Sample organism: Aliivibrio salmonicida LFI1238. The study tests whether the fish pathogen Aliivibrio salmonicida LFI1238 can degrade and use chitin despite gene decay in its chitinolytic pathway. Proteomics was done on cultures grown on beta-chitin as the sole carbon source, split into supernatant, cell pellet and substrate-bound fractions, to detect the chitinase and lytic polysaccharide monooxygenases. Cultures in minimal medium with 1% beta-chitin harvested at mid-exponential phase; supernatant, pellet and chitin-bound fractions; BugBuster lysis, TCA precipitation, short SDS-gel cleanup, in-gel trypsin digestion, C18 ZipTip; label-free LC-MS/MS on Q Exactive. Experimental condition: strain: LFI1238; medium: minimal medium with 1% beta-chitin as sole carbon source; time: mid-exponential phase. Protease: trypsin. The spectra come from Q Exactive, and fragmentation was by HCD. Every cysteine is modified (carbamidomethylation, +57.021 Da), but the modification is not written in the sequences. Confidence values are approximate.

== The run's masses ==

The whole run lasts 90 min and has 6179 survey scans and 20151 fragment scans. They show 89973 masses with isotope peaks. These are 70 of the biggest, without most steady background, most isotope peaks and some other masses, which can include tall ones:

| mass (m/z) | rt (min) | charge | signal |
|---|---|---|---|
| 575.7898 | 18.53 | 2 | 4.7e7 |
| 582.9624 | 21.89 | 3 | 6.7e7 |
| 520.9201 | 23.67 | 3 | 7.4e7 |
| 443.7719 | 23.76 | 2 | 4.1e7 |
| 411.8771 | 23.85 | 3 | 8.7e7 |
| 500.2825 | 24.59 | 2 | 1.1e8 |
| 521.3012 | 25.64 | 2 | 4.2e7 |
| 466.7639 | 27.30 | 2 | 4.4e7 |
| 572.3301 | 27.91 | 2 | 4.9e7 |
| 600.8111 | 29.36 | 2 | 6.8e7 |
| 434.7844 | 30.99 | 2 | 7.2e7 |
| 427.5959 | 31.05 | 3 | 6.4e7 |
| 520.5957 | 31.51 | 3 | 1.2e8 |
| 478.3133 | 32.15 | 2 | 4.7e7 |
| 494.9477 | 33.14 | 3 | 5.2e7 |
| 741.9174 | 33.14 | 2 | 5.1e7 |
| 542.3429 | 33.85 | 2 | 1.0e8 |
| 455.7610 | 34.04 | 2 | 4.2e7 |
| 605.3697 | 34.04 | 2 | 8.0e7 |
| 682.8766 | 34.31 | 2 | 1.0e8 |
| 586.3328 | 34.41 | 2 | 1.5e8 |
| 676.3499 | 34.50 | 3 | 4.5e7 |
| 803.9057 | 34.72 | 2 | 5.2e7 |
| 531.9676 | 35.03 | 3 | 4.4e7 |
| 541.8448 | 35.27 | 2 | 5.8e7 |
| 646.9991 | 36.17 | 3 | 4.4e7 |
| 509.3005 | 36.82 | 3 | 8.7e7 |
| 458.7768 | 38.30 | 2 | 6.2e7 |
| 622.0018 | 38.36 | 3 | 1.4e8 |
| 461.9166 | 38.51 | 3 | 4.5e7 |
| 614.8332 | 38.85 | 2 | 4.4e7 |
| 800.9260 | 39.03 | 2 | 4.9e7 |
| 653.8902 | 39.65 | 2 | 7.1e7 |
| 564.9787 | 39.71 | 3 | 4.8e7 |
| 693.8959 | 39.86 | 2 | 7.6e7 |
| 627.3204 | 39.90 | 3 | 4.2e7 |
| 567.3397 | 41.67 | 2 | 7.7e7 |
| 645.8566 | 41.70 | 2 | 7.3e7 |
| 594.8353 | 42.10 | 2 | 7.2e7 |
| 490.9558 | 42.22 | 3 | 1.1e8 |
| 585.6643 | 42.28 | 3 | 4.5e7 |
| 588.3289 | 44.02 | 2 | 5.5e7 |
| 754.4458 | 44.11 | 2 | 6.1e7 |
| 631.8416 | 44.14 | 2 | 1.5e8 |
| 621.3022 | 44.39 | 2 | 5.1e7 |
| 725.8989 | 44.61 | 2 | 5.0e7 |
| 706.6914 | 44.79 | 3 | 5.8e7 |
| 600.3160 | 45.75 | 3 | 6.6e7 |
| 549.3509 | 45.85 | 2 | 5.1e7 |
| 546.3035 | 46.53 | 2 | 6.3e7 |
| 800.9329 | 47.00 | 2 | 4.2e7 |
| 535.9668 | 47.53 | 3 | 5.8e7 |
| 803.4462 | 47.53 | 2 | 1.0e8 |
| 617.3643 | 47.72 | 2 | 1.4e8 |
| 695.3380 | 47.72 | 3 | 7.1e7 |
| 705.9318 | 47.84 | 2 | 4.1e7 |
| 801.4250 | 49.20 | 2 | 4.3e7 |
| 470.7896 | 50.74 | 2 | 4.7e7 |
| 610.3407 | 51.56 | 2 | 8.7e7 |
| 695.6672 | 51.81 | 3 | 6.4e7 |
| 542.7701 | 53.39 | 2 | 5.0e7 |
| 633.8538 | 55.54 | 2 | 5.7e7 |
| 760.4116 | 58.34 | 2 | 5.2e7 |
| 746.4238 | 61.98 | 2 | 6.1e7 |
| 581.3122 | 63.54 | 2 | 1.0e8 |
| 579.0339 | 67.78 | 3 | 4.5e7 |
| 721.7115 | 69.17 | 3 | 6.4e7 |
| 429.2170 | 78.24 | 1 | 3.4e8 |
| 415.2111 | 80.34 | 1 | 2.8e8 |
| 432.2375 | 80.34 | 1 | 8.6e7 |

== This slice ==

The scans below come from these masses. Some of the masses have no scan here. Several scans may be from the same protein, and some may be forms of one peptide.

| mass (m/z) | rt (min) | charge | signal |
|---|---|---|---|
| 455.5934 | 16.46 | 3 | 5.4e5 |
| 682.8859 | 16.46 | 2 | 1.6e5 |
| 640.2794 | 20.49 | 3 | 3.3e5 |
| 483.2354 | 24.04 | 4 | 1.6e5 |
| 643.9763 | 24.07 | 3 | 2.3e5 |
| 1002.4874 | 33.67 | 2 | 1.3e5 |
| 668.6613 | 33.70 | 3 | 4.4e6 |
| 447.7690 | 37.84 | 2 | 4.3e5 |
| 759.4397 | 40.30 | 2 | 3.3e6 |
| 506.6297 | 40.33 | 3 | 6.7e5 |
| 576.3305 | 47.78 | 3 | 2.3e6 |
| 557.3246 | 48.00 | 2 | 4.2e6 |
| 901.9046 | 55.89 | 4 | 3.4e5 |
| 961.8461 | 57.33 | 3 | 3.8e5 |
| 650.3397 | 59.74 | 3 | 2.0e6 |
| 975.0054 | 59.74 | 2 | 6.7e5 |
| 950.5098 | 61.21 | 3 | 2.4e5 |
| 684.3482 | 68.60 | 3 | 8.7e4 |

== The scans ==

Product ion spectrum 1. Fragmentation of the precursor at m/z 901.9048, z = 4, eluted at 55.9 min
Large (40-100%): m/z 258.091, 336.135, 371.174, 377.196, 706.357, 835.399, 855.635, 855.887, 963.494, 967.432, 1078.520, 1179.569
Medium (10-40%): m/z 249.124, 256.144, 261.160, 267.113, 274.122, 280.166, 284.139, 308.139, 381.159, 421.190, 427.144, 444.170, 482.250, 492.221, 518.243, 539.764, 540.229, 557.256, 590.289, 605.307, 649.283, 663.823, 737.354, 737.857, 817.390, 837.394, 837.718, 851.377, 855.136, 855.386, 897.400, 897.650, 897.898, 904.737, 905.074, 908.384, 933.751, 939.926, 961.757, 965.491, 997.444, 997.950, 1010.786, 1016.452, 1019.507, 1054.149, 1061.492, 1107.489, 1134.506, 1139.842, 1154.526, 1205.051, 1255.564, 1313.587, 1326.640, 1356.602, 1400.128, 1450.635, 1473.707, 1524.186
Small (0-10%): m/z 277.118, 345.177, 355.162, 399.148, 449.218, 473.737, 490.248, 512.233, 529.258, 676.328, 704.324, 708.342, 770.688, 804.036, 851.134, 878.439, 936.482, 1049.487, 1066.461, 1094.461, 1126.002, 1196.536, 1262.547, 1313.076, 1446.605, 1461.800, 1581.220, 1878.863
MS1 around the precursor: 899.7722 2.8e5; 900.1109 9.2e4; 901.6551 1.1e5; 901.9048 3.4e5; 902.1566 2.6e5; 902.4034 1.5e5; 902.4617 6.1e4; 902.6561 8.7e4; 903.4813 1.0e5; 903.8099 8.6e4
Annotation: y3 377.196, y4 492.221, y5 605.307, y6 706.357, y7 835.399, y8 963.494, y8^2 482.250, y9 1078.520, y9^2 539.764, y10 1179.569, y10^2 590.289, y11 1326.640, y11^2 663.823, y12 1473.707, y12^2 737.354, y15 1878.863, y15^2 939.926, y16^2 997.444, y17^2 1061.492, y19^2 1154.526, y20^2 1205.051, y21^2 1255.564, y22^2 1313.076, y23^2 1356.602, y23^3 904.737, y24^2 1400.128, y24^3 933.751, y25^2 1450.635, y25^3 967.432, y26^2 1524.186, y26^3 1016.452, y27^3 1054.149, y28^3 1107.489, y29^3 1139.842, y29^4 855.136, b2 284.139, b3 444.170, b4 557.256, b5 704.324, b9 1094.461, y7-H2O 817.390, y8-NH3^2 473.737, y20-NH3^2 1196.536, a2 256.144, a4 529.258, a5 676.328, a9 1066.461, precursor-NH3^4 897.400, FT internal 249.124, PC internal 258.091, LF internal 261.160, CL internal 274.122, FE internal 277.118, TDK internal 345.177, PCL internal 371.174, CLF internal 421.190, PCLF internal 518.243, y12^2+i 737.857, y29^4+i 855.386, y29^4+2i 855.635, y29^4+3i 855.887, precursor-NH3^4+i 897.650, precursor-NH3^4+2i 897.898, y23^3+i 905.074, y16^2+i 997.950, y22^2+i 1313.587
Proposed sequence: WPCLFTSSDTTGEKDFEEFFTDKETLDMAR via the M+1 peak (very strong)
From: Polysaccharide biosynthesis protein (VSAL_I0172, B6EPC9)

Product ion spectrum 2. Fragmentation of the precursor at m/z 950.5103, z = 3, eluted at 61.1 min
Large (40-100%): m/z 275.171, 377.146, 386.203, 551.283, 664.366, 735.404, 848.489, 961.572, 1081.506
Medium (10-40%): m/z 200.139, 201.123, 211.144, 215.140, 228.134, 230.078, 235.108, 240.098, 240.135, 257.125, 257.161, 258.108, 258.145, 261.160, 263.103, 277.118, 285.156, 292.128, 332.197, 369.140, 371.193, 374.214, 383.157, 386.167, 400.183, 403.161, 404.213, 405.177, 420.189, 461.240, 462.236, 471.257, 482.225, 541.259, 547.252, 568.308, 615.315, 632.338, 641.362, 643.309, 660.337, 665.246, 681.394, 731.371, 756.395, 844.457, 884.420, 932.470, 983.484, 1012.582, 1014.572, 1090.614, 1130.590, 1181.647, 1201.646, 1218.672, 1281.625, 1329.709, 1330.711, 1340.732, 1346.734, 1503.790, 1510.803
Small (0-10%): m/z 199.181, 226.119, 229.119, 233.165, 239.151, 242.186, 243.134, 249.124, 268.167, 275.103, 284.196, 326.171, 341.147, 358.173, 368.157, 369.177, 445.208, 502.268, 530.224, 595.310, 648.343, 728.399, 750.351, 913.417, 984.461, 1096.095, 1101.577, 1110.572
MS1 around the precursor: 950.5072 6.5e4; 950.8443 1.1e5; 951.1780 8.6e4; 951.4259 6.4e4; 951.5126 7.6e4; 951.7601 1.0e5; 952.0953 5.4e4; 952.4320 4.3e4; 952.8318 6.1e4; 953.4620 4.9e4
Annotation: y2 275.171, y3 404.213, y4 551.283, y5 664.366, y6 735.404, y7 848.489, y8 961.572, y9 1090.614, y10 1218.672, y11 1346.734, b2 263.103, b3 377.146, b5 547.252, b6 660.337, b10 1130.590, b12 1340.732, b13 1503.790, y2-H2O 257.161, y2-NH3 258.145, y3-H2O 386.203, y10-NH3 1201.646, y11-NH3 1329.709, b5-NH3 530.224, b6-NH3 643.309, b7-NH3 756.395, a2 235.108, a6 632.338, NL-CO internal 200.139, PL internal 211.144, EL-CO internal 215.140, NL internal 228.134, DN internal 230.078, LF-CO internal 233.165, QE-H2O internal 240.098, IK internal 242.186, EL internal 243.134, FE-CO internal 249.124, QQ internal 257.125, QE internal 258.108, LF internal 261.160, FE internal 277.118, LGI internal 284.196, NLG internal 285.156, YQ internal 292.128, DPL internal 326.171, ALF internal 332.197, KND internal 358.173, QQE-H2O internal 368.157, QEL internal 371.193, QQE internal 386.167, DNLG internal 400.183, FEQ internal 405.177, YQQ internal 420.189, ALFE internal 461.240, IKND internal 471.257, PLYQ internal 502.268, y11-NH3+i 1330.711
Proposed sequence: FDNLGIIKNDPLYQQELLALFEQK (very strong)
From: Polysaccharide biosynthesis protein (VSAL_I0172, B6EPC9)

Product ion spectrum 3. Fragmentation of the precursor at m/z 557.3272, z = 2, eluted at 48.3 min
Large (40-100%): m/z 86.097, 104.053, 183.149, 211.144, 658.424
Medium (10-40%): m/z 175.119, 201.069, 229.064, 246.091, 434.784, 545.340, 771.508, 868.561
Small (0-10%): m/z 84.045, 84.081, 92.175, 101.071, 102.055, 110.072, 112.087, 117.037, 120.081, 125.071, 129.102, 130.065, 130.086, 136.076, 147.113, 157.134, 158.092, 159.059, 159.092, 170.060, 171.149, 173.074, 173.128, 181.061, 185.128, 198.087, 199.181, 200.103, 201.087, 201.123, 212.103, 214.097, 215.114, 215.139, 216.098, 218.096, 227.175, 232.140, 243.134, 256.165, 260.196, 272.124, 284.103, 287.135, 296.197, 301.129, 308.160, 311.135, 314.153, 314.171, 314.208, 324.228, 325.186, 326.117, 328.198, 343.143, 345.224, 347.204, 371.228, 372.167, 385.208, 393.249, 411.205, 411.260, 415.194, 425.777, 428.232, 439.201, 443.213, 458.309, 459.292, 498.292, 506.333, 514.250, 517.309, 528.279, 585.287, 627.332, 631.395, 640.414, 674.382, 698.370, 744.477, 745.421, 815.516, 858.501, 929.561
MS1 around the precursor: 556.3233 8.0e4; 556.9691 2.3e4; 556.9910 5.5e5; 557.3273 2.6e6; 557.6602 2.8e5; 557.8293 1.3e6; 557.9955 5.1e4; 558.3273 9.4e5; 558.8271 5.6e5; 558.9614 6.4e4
Annotation: y1 175.119, y2 232.140, y3 345.224, y4 458.309, y5 545.340, y6 658.424, y7 771.508, y8 868.561, y8^2 434.784, b2 246.091, b3 343.143, y1-NH3 158.092, y2-NH3 215.114, y3-NH3 328.198, y6-H2O 640.414, y8-H2O^2 425.777, b2-NH3 229.064, b3-NH3 326.117, b4-NH3 439.201, a2 218.096, LS-CO internal 173.128, PI-CO internal 183.149, IL-CO internal 199.181, LS internal 201.123, PI internal 211.144, NP internal 212.103, IL internal 227.175, ILS-H2O internal 296.197, ILS internal 314.208, PIL internal 324.228, NPI internal 325.186, SLIG internal 371.228, PILS internal 411.260, L/I immonium 86.097, M immonium 104.053, R-NH3 immonium 112.087
Proposed sequence: MNPILSLIGR (very strong)
From: Polysaccharide biosynthesis protein (VSAL_I0172, B6EPC9)
Another precursor seems to contribute: IAELEAALLASQAQLK/3 at m/z 556.99, with y1 147.113, b2 185.128, y2 260.196, b3 314.171, y4 459.292, b6 627.332, y6 674.382, b7 698.370, y7 745.421, y8 858.501

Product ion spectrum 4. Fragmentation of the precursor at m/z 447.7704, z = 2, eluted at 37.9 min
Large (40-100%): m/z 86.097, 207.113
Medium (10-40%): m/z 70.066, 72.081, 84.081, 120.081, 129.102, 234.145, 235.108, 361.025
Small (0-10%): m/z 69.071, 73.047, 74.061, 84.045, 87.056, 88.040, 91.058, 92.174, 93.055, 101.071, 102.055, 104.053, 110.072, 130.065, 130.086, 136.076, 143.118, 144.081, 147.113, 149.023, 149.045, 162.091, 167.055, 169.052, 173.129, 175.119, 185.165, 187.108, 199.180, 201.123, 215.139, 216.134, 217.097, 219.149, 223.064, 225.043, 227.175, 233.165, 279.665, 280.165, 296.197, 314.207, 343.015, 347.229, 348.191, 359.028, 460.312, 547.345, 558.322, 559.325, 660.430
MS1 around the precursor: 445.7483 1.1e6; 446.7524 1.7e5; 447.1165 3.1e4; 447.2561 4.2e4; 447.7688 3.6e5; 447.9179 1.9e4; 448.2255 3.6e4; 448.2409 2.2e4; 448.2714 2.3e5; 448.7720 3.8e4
Annotation: y1 147.113, y2 234.145, y3 347.229, y4 460.312, y5 547.345, y6 660.430, b2 235.108, b3 348.191, y1-H2O 129.102, y1-NH3 130.086, y2-H2O 216.134, b2-H2O 217.097, a2 207.113, LS-CO internal 173.129, II-CO internal 199.180, LS internal 201.123, II internal 227.175, LSI-H2O internal 296.197, LSI internal 314.207, K-NH3 immonium 84.081, L/I immonium 86.097, F immonium 120.081
Proposed sequence: SFLSIISK (very strong)
From: Multiphosphoryl transfer protein (fruB, B6EQ76)

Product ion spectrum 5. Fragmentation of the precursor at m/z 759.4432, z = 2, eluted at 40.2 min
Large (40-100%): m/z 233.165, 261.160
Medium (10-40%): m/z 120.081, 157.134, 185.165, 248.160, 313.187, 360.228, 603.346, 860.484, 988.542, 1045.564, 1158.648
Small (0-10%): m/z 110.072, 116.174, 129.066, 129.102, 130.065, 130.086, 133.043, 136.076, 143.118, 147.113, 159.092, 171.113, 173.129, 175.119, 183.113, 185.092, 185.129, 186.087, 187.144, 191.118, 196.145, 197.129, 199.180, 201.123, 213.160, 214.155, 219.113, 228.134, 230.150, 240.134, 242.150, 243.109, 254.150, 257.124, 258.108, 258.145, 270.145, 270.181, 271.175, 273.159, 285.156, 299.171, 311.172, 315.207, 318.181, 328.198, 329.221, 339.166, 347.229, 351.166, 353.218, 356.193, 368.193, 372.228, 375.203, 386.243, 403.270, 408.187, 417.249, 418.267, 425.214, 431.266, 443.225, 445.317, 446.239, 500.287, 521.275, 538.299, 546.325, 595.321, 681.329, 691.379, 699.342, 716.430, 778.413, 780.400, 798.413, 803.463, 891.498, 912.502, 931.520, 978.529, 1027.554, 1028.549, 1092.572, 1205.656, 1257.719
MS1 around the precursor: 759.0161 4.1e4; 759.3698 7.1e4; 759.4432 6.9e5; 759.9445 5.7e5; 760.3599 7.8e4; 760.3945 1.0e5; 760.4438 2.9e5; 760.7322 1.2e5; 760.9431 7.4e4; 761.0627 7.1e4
Annotation: y1 147.113, y2 248.160, y3 347.229, y4 418.267, y5 546.325, y6 603.346, y7 716.430, y8 803.463, y9 860.484, y10 931.520, y11 988.542, y12 1045.564, y13 1158.648, y14 1257.719, b2 261.160, b3 360.228, y1-H2O 129.102, y1-NH3 130.086, y2-H2O 230.150, y3-H2O 329.221, y12-H2O 1027.554, a2 233.165, GA internal 129.066, LG-CO internal 143.118, LG internal 171.113, SI-CO internal 173.129, SI-H2O internal 183.113, LV-CO internal 185.165, GQ internal 186.087, SI internal 201.123, LV internal 213.160, LGG internal 228.134, GSI-H2O internal 240.134, GGAG internal 243.109, GQA internal 257.124, GSI internal 258.145, VLG internal 270.181, IGQ internal 299.171, GQAV internal 356.193, F immonium 120.081, y12-H2O+i 1028.549
Proposed sequence: FLVLGGAGSIGQAVTK (strong)
From: Polysaccharide biosynthesis protein (VSAL_I0172, B6EPC9)
Another precursor seems to contribute: AIQINSLSGICLTK/2 at m/z 759.42, with b2 185.129, b3 313.187, y4 521.275, y6 691.379, y7 778.413, y8 891.498, y9 978.529, y10 1092.572, y11 1205.656

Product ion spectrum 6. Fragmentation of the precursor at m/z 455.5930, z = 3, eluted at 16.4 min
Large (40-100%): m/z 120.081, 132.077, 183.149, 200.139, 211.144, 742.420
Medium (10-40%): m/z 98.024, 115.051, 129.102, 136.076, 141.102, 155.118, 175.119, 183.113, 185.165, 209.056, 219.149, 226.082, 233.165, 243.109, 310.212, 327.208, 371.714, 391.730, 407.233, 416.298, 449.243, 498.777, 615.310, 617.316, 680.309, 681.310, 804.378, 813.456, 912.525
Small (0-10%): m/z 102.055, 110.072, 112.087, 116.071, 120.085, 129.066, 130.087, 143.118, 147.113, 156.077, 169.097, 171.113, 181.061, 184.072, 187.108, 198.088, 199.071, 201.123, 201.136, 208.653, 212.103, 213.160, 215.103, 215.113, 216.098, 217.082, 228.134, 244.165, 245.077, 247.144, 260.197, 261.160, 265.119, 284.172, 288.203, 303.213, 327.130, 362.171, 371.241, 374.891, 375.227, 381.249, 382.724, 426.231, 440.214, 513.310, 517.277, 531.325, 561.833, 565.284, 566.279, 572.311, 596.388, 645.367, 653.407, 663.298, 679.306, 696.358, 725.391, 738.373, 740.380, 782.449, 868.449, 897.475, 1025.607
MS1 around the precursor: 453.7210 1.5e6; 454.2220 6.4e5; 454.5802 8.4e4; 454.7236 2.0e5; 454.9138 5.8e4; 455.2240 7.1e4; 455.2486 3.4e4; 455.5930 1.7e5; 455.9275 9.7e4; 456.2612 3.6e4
Annotation: y1 175.119, y2 303.213, y3 416.298, y3^2 208.653, y4 531.325, y5 645.367, y6 742.420, y6^2 371.714, y7 813.456, y7^2 407.233, y8 912.525, y9 1025.607, y9^2 513.310, y10^2 561.833, y10^3 374.891, b2 243.109, y3-NH3^2 200.139, y6-NH3 725.391, b2-NH3 226.082, a2 215.113, PIV internal 310.212, PND internal 327.130, PIVA internal 381.249, PNDI internal 440.214, R-NH3 immonium 112.087, y10^3+i 375.227
Proposed sequence: NQPIVAPNDIKR (very strong)
From: Polysaccharide biosynthesis protein (VSAL_I0172, B6EPC9)

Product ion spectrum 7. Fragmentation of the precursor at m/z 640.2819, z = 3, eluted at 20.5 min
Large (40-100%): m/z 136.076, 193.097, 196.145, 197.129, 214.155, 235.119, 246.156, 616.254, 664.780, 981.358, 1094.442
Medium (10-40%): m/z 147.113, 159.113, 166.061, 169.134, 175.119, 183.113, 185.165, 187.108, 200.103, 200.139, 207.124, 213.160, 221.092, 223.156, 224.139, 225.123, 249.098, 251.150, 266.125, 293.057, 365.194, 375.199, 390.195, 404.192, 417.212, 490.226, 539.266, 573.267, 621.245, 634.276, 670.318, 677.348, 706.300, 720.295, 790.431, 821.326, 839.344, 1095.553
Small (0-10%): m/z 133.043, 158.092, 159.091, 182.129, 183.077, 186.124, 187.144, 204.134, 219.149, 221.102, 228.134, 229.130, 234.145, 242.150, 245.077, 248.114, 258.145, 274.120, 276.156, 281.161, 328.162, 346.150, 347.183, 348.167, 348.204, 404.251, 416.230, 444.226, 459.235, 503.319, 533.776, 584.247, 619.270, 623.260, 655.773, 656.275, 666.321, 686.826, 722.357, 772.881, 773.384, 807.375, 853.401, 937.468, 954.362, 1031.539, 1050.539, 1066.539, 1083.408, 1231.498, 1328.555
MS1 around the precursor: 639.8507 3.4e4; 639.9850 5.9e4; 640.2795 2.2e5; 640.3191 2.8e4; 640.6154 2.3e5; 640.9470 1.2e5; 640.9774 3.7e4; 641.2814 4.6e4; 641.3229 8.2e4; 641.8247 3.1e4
Annotation: y1 175.119, y2 246.156, y3 375.199, y4 490.226, y5 619.270, y6 706.300, y7 821.326, y8 981.358, y9 1094.442, y10 1231.498, y10^2 616.254, y11 1328.555, y11^2 664.780, y14^2 839.344, b2 242.150, y1-NH3 158.092, y2-NH3 229.130, y11-H2O^2 655.773, y12-H2O^2 720.295, b2-H2O 224.139, b2-NH3 225.123, b3-H2O 281.161, b4-H2O 444.226, b5-H2O 573.267, b6-H2O 670.318, b7-H2O 807.375, b7-H2O^2 404.192, a2 214.155, precursor-H2O^3 634.276, GY-CO internal 193.097, PH-CO internal 207.124, GY internal 221.092, HL-CO internal 223.156, PH internal 235.119, ED internal 245.077, HL internal 251.150, LC internal 274.120, PHL internal 348.204, PHLCD internal 623.260, C(cam) immonium 133.043, Y immonium 136.076, y11-H2O^2+i 656.275
Proposed sequence: QIGYEPHLCDSEDEAR (very strong)
From: Polysaccharide biosynthesis protein (VSAL_I0172, B6EPC9)

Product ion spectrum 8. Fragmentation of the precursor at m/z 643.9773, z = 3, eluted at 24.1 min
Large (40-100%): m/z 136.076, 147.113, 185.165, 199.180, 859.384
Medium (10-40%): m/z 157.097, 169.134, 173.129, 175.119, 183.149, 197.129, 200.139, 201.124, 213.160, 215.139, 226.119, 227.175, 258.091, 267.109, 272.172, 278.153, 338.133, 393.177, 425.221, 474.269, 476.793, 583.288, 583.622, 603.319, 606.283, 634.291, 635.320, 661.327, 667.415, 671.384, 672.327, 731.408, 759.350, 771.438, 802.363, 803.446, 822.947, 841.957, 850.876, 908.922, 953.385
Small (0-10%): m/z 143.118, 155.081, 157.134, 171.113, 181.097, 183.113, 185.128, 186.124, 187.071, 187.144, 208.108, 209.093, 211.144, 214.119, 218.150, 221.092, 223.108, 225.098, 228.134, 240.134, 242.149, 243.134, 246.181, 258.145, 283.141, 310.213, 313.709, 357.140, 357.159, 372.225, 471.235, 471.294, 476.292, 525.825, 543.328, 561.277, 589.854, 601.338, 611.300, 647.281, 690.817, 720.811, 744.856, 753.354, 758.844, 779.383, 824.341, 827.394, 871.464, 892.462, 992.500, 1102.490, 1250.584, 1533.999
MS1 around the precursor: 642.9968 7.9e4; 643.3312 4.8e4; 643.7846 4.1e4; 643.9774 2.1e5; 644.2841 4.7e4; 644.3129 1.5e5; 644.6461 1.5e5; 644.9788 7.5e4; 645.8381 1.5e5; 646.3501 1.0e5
Annotation: y1 147.113, y2 278.153, y3 425.221, y7 992.500, y8^2 561.277, y9 1250.584, y11^2 758.844, y12^2 802.363, y13^2 859.384, y14^2 908.922, y14^3 606.283, b2 213.160, b12^2 753.354, y13-NH3^2 850.876, a2 185.165, Y immonium 136.076
Proposed sequence: IVNSHEEERFTYFMK (very strong)
From: DUF2750 domain-containing protein (VSAL_I1354, B6EKF5)

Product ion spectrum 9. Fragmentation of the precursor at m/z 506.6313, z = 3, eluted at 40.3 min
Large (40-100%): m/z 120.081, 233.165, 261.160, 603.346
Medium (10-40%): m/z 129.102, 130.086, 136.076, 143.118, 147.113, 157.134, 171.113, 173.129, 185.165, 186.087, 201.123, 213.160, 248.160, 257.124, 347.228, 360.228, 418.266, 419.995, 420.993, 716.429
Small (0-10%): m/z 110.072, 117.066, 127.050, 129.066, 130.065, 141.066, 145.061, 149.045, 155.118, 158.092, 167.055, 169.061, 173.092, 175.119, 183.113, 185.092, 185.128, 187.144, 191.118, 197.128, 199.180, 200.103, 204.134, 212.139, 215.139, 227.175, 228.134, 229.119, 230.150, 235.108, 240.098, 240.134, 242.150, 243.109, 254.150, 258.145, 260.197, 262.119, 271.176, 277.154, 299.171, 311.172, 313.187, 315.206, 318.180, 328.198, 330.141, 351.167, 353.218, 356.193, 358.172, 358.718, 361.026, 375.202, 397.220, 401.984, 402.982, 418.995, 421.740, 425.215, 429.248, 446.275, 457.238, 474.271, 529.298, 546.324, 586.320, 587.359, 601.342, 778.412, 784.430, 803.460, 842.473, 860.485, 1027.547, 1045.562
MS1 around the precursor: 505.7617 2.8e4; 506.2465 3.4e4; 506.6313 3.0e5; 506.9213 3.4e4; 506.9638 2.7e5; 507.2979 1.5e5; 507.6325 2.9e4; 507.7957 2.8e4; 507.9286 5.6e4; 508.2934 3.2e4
Same neutral mass as scan 5, at another charge and at about the same time. Shared peaks include scan 5's y3, y4, y5, y6, y7, y8, y9 and y12.
Annotation: y1 147.113, y2 248.160, y3 347.228, y4 418.266, y5 546.324, y6 603.346, y7 716.429, y7^2 358.718, y8 803.460, y9 860.485, y12 1045.562, b2 261.160, b3 360.228, b6 587.359, y1-H2O 129.102, y1-NH3 130.086, y2-H2O 230.150, y4-NH3^2 201.123, y5-NH3 529.298, y6-NH3 586.320, y9-H2O 842.473, y9-H2O^2 421.740, y12-H2O 1027.547, b9-H2O 784.430, a2 233.165, GS-CO internal 117.066, GS-H2O internal 127.050, GA internal 129.066, LG-CO internal 143.118, GS internal 145.061, GQ-CO internal 158.092, LG internal 171.113, LV-CO internal 185.165, GQ internal 186.087, QA internal 200.103, LV internal 213.160, LGG internal 228.134, GSI-H2O internal 240.134, GGAG internal 243.109, GQA internal 257.124, GSI internal 258.145, IGQ internal 299.171, GQAV internal 356.193, F immonium 120.081
Proposed sequence: FLVLGGAGSIGQAVTK (strong)
From: Polysaccharide biosynthesis protein (VSAL_I0172, B6EPC9)

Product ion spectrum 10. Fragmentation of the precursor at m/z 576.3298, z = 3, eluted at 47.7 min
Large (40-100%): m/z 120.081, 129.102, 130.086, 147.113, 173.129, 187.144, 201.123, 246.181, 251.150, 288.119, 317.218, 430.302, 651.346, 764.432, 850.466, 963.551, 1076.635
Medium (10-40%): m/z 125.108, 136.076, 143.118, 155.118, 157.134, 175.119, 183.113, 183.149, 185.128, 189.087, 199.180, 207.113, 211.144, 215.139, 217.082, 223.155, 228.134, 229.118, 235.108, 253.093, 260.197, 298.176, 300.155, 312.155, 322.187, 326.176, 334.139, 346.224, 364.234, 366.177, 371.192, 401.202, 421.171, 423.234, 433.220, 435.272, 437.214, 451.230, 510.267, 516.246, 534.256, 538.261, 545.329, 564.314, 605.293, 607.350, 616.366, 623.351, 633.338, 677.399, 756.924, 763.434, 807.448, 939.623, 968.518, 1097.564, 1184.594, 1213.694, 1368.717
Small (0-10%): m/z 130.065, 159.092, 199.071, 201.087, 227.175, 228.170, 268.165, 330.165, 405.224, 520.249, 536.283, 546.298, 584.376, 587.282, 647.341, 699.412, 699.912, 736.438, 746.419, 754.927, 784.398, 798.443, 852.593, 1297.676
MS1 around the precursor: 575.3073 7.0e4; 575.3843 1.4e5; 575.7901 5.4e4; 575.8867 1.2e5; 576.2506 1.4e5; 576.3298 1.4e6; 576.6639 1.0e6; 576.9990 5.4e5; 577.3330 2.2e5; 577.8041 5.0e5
Annotation: y1 147.113, y2 246.181, y3 317.218, y4 430.302, y5 545.329, y6 616.366, y7 763.434, y8 850.466, y9 963.551, y10 1076.635, y11 1213.694, y11^2 607.350, y13^2 699.412, y15^2 807.448, b2 201.123, b3 330.165, b4 401.202, b6 651.346, b6^2 326.176, b7 764.432, b12 1297.676, y1-H2O 129.102, y1-NH3 130.086, y2-H2O 228.170, y14-H2O^2 754.927, y15-H2O^2 798.443, b2-H2O 183.113, b3-H2O 312.155, b6-H2O 633.338, b7-H2O 746.419, a2 173.129, a6 623.351, a7 736.438, AL-CO internal 157.134, AL internal 185.128, SE-CO internal 189.087, SE-H2O internal 199.071, LI-CO internal 199.180, EA internal 201.087, SF-CO internal 207.113, SE internal 217.082, LH-CO internal 223.155, LI internal 227.175, DI internal 229.118, SF internal 235.108, LH internal 251.150, SEA internal 288.119, ADI internal 300.155, ALH internal 322.187, FAD internal 334.139, LHL internal 364.234, ADIA internal 371.192, SFAD internal 421.171, ALHL internal 435.272, EALH internal 451.230, F immonium 120.081, y13^2+i 699.912
Proposed sequence: LSEALHLISFADIAVK (very strong)
From: Polysaccharide biosynthesis protein (VSAL_I0172, B6EPC9)

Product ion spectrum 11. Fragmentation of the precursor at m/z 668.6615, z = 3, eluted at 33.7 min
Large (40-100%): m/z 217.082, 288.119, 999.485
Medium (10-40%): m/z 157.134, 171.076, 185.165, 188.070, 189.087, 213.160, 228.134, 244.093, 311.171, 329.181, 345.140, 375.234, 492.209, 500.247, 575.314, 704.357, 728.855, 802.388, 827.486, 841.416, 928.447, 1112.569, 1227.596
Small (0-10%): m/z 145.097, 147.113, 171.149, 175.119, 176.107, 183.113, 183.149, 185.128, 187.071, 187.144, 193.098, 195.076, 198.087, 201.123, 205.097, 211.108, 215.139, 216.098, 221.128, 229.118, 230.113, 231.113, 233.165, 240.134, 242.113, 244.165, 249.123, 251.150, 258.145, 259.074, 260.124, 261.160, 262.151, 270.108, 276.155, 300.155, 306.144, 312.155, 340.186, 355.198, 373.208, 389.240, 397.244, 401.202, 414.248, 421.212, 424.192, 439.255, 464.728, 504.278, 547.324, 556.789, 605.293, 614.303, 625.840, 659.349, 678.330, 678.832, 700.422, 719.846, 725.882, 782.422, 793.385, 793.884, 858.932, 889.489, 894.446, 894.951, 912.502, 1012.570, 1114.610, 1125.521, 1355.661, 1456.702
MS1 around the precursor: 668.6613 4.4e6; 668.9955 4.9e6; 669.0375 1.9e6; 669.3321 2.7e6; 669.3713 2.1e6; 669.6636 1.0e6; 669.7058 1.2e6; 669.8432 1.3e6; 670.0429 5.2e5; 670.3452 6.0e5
Annotation: y1 175.119, y2 262.151, y3 375.234, y4 504.278, y5 575.314, y6 704.357, y7 841.416, y7^2 421.212, y8 928.447, y8^2 464.728, y9 999.485, y9^2 500.247, y10 1112.569, y10^2 556.789, y11 1227.596, y11^2 614.303, y12 1355.661, y12^2 678.330, y13 1456.702, y13^2 728.855, y14^2 802.388, y15^2 858.932, y16^2 894.446, b2 217.082, b3 288.119, b4 401.202, y11-H2O^2 605.293, y13-H2O^2 719.846, y14-H2O^2 793.385, b3-H2O 270.108, a2 189.087, a3 260.124, a4 373.208, AL-CO internal 157.134, LS-H2O internal 183.113, AL internal 185.128, DA internal 187.071, LS internal 201.123, QD-CO internal 216.098, FT-CO internal 221.128, DI internal 229.118, TQ internal 230.113, FT-H2O internal 231.113, LF-CO internal 233.165, QD internal 244.093, FT internal 249.123, LF internal 261.160, DAL internal 300.155, TQD internal 345.140, FTQD internal 492.209, y12^2+i 678.832, y14-H2O^2+i 793.884, y16^2+i 894.951
Proposed sequence: TDALFTQDIASHEAELSR (very strong)
From: Polysaccharide biosynthesis protein (VSAL_I0172, B6EPC9)

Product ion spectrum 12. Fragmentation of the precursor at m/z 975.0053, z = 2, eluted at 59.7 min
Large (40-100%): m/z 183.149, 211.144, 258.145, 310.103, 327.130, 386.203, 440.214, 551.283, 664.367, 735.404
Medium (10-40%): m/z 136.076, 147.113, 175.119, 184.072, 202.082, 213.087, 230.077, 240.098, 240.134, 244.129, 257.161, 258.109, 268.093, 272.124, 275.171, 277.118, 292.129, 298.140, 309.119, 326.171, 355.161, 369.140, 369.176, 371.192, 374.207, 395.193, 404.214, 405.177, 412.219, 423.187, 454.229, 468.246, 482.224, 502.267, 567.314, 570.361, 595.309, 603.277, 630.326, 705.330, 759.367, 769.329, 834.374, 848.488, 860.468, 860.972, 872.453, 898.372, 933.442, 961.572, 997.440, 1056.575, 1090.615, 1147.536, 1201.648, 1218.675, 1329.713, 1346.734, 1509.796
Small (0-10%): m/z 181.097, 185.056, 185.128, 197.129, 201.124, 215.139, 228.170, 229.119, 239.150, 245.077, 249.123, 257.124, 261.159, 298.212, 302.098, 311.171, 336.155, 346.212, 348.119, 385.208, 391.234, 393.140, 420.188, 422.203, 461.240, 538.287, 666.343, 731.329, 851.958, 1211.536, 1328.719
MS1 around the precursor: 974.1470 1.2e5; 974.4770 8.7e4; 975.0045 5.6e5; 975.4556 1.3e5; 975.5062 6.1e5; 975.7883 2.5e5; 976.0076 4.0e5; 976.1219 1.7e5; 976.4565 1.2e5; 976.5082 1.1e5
Compared with scan 2, this peptide measures about 900.51 Da lighter. The peaks in common include that scan's y4, y5, y6, y7, y8, y9, y10 and y11. Shifted by that mass: that scan's b10 to 230.077 (b2 here), b12 to 440.214 (b4 here), b13 to 603.277 (b5 here).
Annotation: y1 147.113, y2 275.171, y3 404.214, y4 551.283, y5 664.367, y6 735.404, y7 848.488, y8 961.572, y9 1090.615, y10 1218.675, y11 1346.734, y12 1509.796, y14^2 860.468, b2 230.077, b3 327.130, b4 440.214, b5 603.277, b6 731.329, y2-H2O 257.161, y2-NH3 258.145, y3-H2O 386.203, y10-NH3 1201.648, y11-H2O 1328.719, y11-NH3 1329.713, y14-NH3^2 851.958, b3-H2O 309.119, b3-NH3 310.103, b4-H2O 422.203, b4-NH3 423.187, a2 202.082, a4 412.219, PL-CO internal 183.149, LA internal 185.128, PL internal 211.144, DP internal 213.087, QE-H2O internal 240.098, FE-CO internal 249.123, QQ internal 257.124, QE internal 258.109, LF internal 261.159, FE internal 277.118, YQ internal 292.129, LLA internal 298.212, DPL internal 326.171, QEL internal 371.192, PLY internal 374.207, FEQ internal 405.177, YQQ internal 420.188, ALFE internal 461.240, PLYQ internal 502.267, PLYQQ internal 630.326, PLYQQE internal 759.367, Y immonium 136.076, y14^2+i 860.972
Proposed sequence: NDPLYQQELLALFEQK (very strong)
From: Polysaccharide biosynthesis protein (VSAL_I0172, B6EPC9)

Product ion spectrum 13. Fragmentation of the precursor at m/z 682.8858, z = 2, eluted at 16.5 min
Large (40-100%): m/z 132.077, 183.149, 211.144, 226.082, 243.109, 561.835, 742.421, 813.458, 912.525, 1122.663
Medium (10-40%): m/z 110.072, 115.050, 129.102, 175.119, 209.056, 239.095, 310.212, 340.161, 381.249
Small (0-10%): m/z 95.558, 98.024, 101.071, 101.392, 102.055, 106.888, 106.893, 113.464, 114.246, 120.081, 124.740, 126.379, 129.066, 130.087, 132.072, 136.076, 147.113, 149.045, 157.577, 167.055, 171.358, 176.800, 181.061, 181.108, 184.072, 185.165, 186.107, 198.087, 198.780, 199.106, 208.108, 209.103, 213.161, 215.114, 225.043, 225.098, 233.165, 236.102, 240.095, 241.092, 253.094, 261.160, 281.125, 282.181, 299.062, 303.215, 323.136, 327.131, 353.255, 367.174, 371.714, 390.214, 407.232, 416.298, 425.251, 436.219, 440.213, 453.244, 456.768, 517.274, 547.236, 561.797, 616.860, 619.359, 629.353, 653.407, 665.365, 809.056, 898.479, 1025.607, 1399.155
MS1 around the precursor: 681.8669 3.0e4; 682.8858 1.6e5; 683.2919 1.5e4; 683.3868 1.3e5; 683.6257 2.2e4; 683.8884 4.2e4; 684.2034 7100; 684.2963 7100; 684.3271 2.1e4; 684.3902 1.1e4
The same neutral mass as scan 6, in a different charge state and at about the same time. The peaks in common include scan 6's y3, y6, y6^2, y7, y7^2, y8, y9 and y10^2.
Annotation: y1 175.119, y2 303.215, y3 416.298, y6 742.421, y6^2 371.714, y7 813.458, y7^2 407.232, y8 912.525, y8^2 456.768, y9 1025.607, y10 1122.663, y10^2 561.835, b2 243.109, b3 340.161, b4 453.244, y11-H2O^2 616.860, b2-H2O 225.098, b2-NH3 226.082, b3-NH3 323.136, b4-NH3 436.219, a2 215.114, a4 425.251, PI-CO internal 183.149, IV-CO internal 185.165, PI internal 211.144, IV internal 213.161, PIV internal 310.212, PND internal 327.131, PIVA internal 381.249, PNDI internal 440.213, Q immonium 101.071
Proposed sequence: NQPIVAPNDIKR (very strong)
From: Polysaccharide biosynthesis protein (VSAL_I0172, B6EPC9)

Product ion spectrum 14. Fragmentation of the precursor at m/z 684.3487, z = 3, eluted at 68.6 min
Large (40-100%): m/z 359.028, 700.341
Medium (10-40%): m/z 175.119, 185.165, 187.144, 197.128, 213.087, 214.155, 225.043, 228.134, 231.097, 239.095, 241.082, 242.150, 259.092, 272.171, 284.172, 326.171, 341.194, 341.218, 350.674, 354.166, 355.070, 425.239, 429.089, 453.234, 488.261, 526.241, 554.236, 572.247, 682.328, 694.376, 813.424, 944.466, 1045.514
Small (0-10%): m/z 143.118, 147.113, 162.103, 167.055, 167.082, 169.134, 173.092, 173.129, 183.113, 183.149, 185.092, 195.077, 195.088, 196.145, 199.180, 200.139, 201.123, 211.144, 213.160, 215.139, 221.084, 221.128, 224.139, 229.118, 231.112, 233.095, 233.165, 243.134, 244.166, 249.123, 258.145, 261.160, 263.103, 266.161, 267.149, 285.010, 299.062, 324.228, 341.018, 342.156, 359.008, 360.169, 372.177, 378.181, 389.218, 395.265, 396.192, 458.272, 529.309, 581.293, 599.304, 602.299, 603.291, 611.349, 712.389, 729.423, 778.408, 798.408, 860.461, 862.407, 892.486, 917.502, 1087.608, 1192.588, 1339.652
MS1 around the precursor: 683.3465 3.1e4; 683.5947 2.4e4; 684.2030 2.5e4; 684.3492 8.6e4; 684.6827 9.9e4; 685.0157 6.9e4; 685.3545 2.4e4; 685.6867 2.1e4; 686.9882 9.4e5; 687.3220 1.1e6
Annotation: y1 147.113, y2 284.172, y3 341.194, y4 488.261, y5 603.291, y6 700.341, y6^2 350.674, y7 813.424, y8 944.466, y9 1045.514, y10 1192.588, y11 1339.652, b2 259.092, b3 372.177, b5 599.304, b6 712.389, y2-H2O 266.161, y6-H2O 682.328, b2-H2O 241.082, b3-H2O 354.166, b4-H2O 453.234, b5-H2O 581.293, b6-H2O 694.376, a2 231.097, IPD internal 326.171, IVQ internal 341.218, FGH internal 342.156, FFT-H2O internal 378.181, QLF internal 389.218, FFT internal 396.192, PDFGH internal 554.236
Proposed sequence: EEIVQLFFTMIPDFGHK (very strong)
From: Polysaccharide biosynthesis protein (VSAL_I0172, B6EPC9)

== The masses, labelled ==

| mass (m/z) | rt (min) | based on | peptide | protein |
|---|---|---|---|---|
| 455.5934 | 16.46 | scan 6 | NQPIVAPNDIKR | Polysaccharide biosynthesis protein (B6EPC9) |
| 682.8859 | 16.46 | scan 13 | NQPIVAPNDIKR | Polysaccharide biosynthesis protein (B6EPC9) |
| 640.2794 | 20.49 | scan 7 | QIGYEPHLCDSEDEAR | Polysaccharide biosynthesis protein (B6EPC9) |
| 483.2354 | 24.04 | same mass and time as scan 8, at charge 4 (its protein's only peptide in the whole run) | IVNSHEEERFTYFMK | DUF2750 domain-containing protein (B6EKF5) (rests on one peptide) |
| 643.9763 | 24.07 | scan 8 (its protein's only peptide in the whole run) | IVNSHEEERFTYFMK | DUF2750 domain-containing protein (B6EKF5) (rests on one peptide) |
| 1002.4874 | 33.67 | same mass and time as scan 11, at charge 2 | TDALFTQDIASHEAELSR | Polysaccharide biosynthesis protein (B6EPC9) |
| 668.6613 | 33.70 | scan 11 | TDALFTQDIASHEAELSR | Polysaccharide biosynthesis protein (B6EPC9) |
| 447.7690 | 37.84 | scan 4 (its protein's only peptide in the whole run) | SFLSIISK | fruB (rests on one peptide) |
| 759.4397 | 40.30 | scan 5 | FLVLGGAGSIGQAVTK | Polysaccharide biosynthesis protein (B6EPC9) |
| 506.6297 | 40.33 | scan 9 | FLVLGGAGSIGQAVTK | Polysaccharide biosynthesis protein (B6EPC9) |
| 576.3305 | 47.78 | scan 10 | LSEALHLISFADIAVK | Polysaccharide biosynthesis protein (B6EPC9) |
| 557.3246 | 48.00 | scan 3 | MNPILSLIGR | Polysaccharide biosynthesis protein (B6EPC9) |
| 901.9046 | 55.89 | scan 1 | WPCLFTSSDTTGEKDFEEFFTDKETLDMAR via the M+1 peak | Polysaccharide biosynthesis protein (B6EPC9) |
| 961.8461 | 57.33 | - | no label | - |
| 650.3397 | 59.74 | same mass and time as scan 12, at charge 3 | NDPLYQQELLALFEQK | Polysaccharide biosynthesis protein (B6EPC9) |
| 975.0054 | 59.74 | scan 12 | NDPLYQQELLALFEQK | Polysaccharide biosynthesis protein (B6EPC9) |
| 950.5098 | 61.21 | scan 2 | FDNLGIIKNDPLYQQELLALFEQK | Polysaccharide biosynthesis protein (B6EPC9) |
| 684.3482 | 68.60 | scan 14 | EEIVQLFFTMIPDFGHK | Polysaccharide biosynthesis protein (B6EPC9) |

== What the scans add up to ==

- Scans 1, 2, 3, 5, 6, 7, 9, 10, 11, 12, 13 and 14: 10 peptides of Polysaccharide biosynthesis protein (VSAL_I0172, B6EPC9). These scans cover residues 1-28, 35-50, 218-229, 258-273, 277-292, 304-357 and 370-386 of its 396 residues.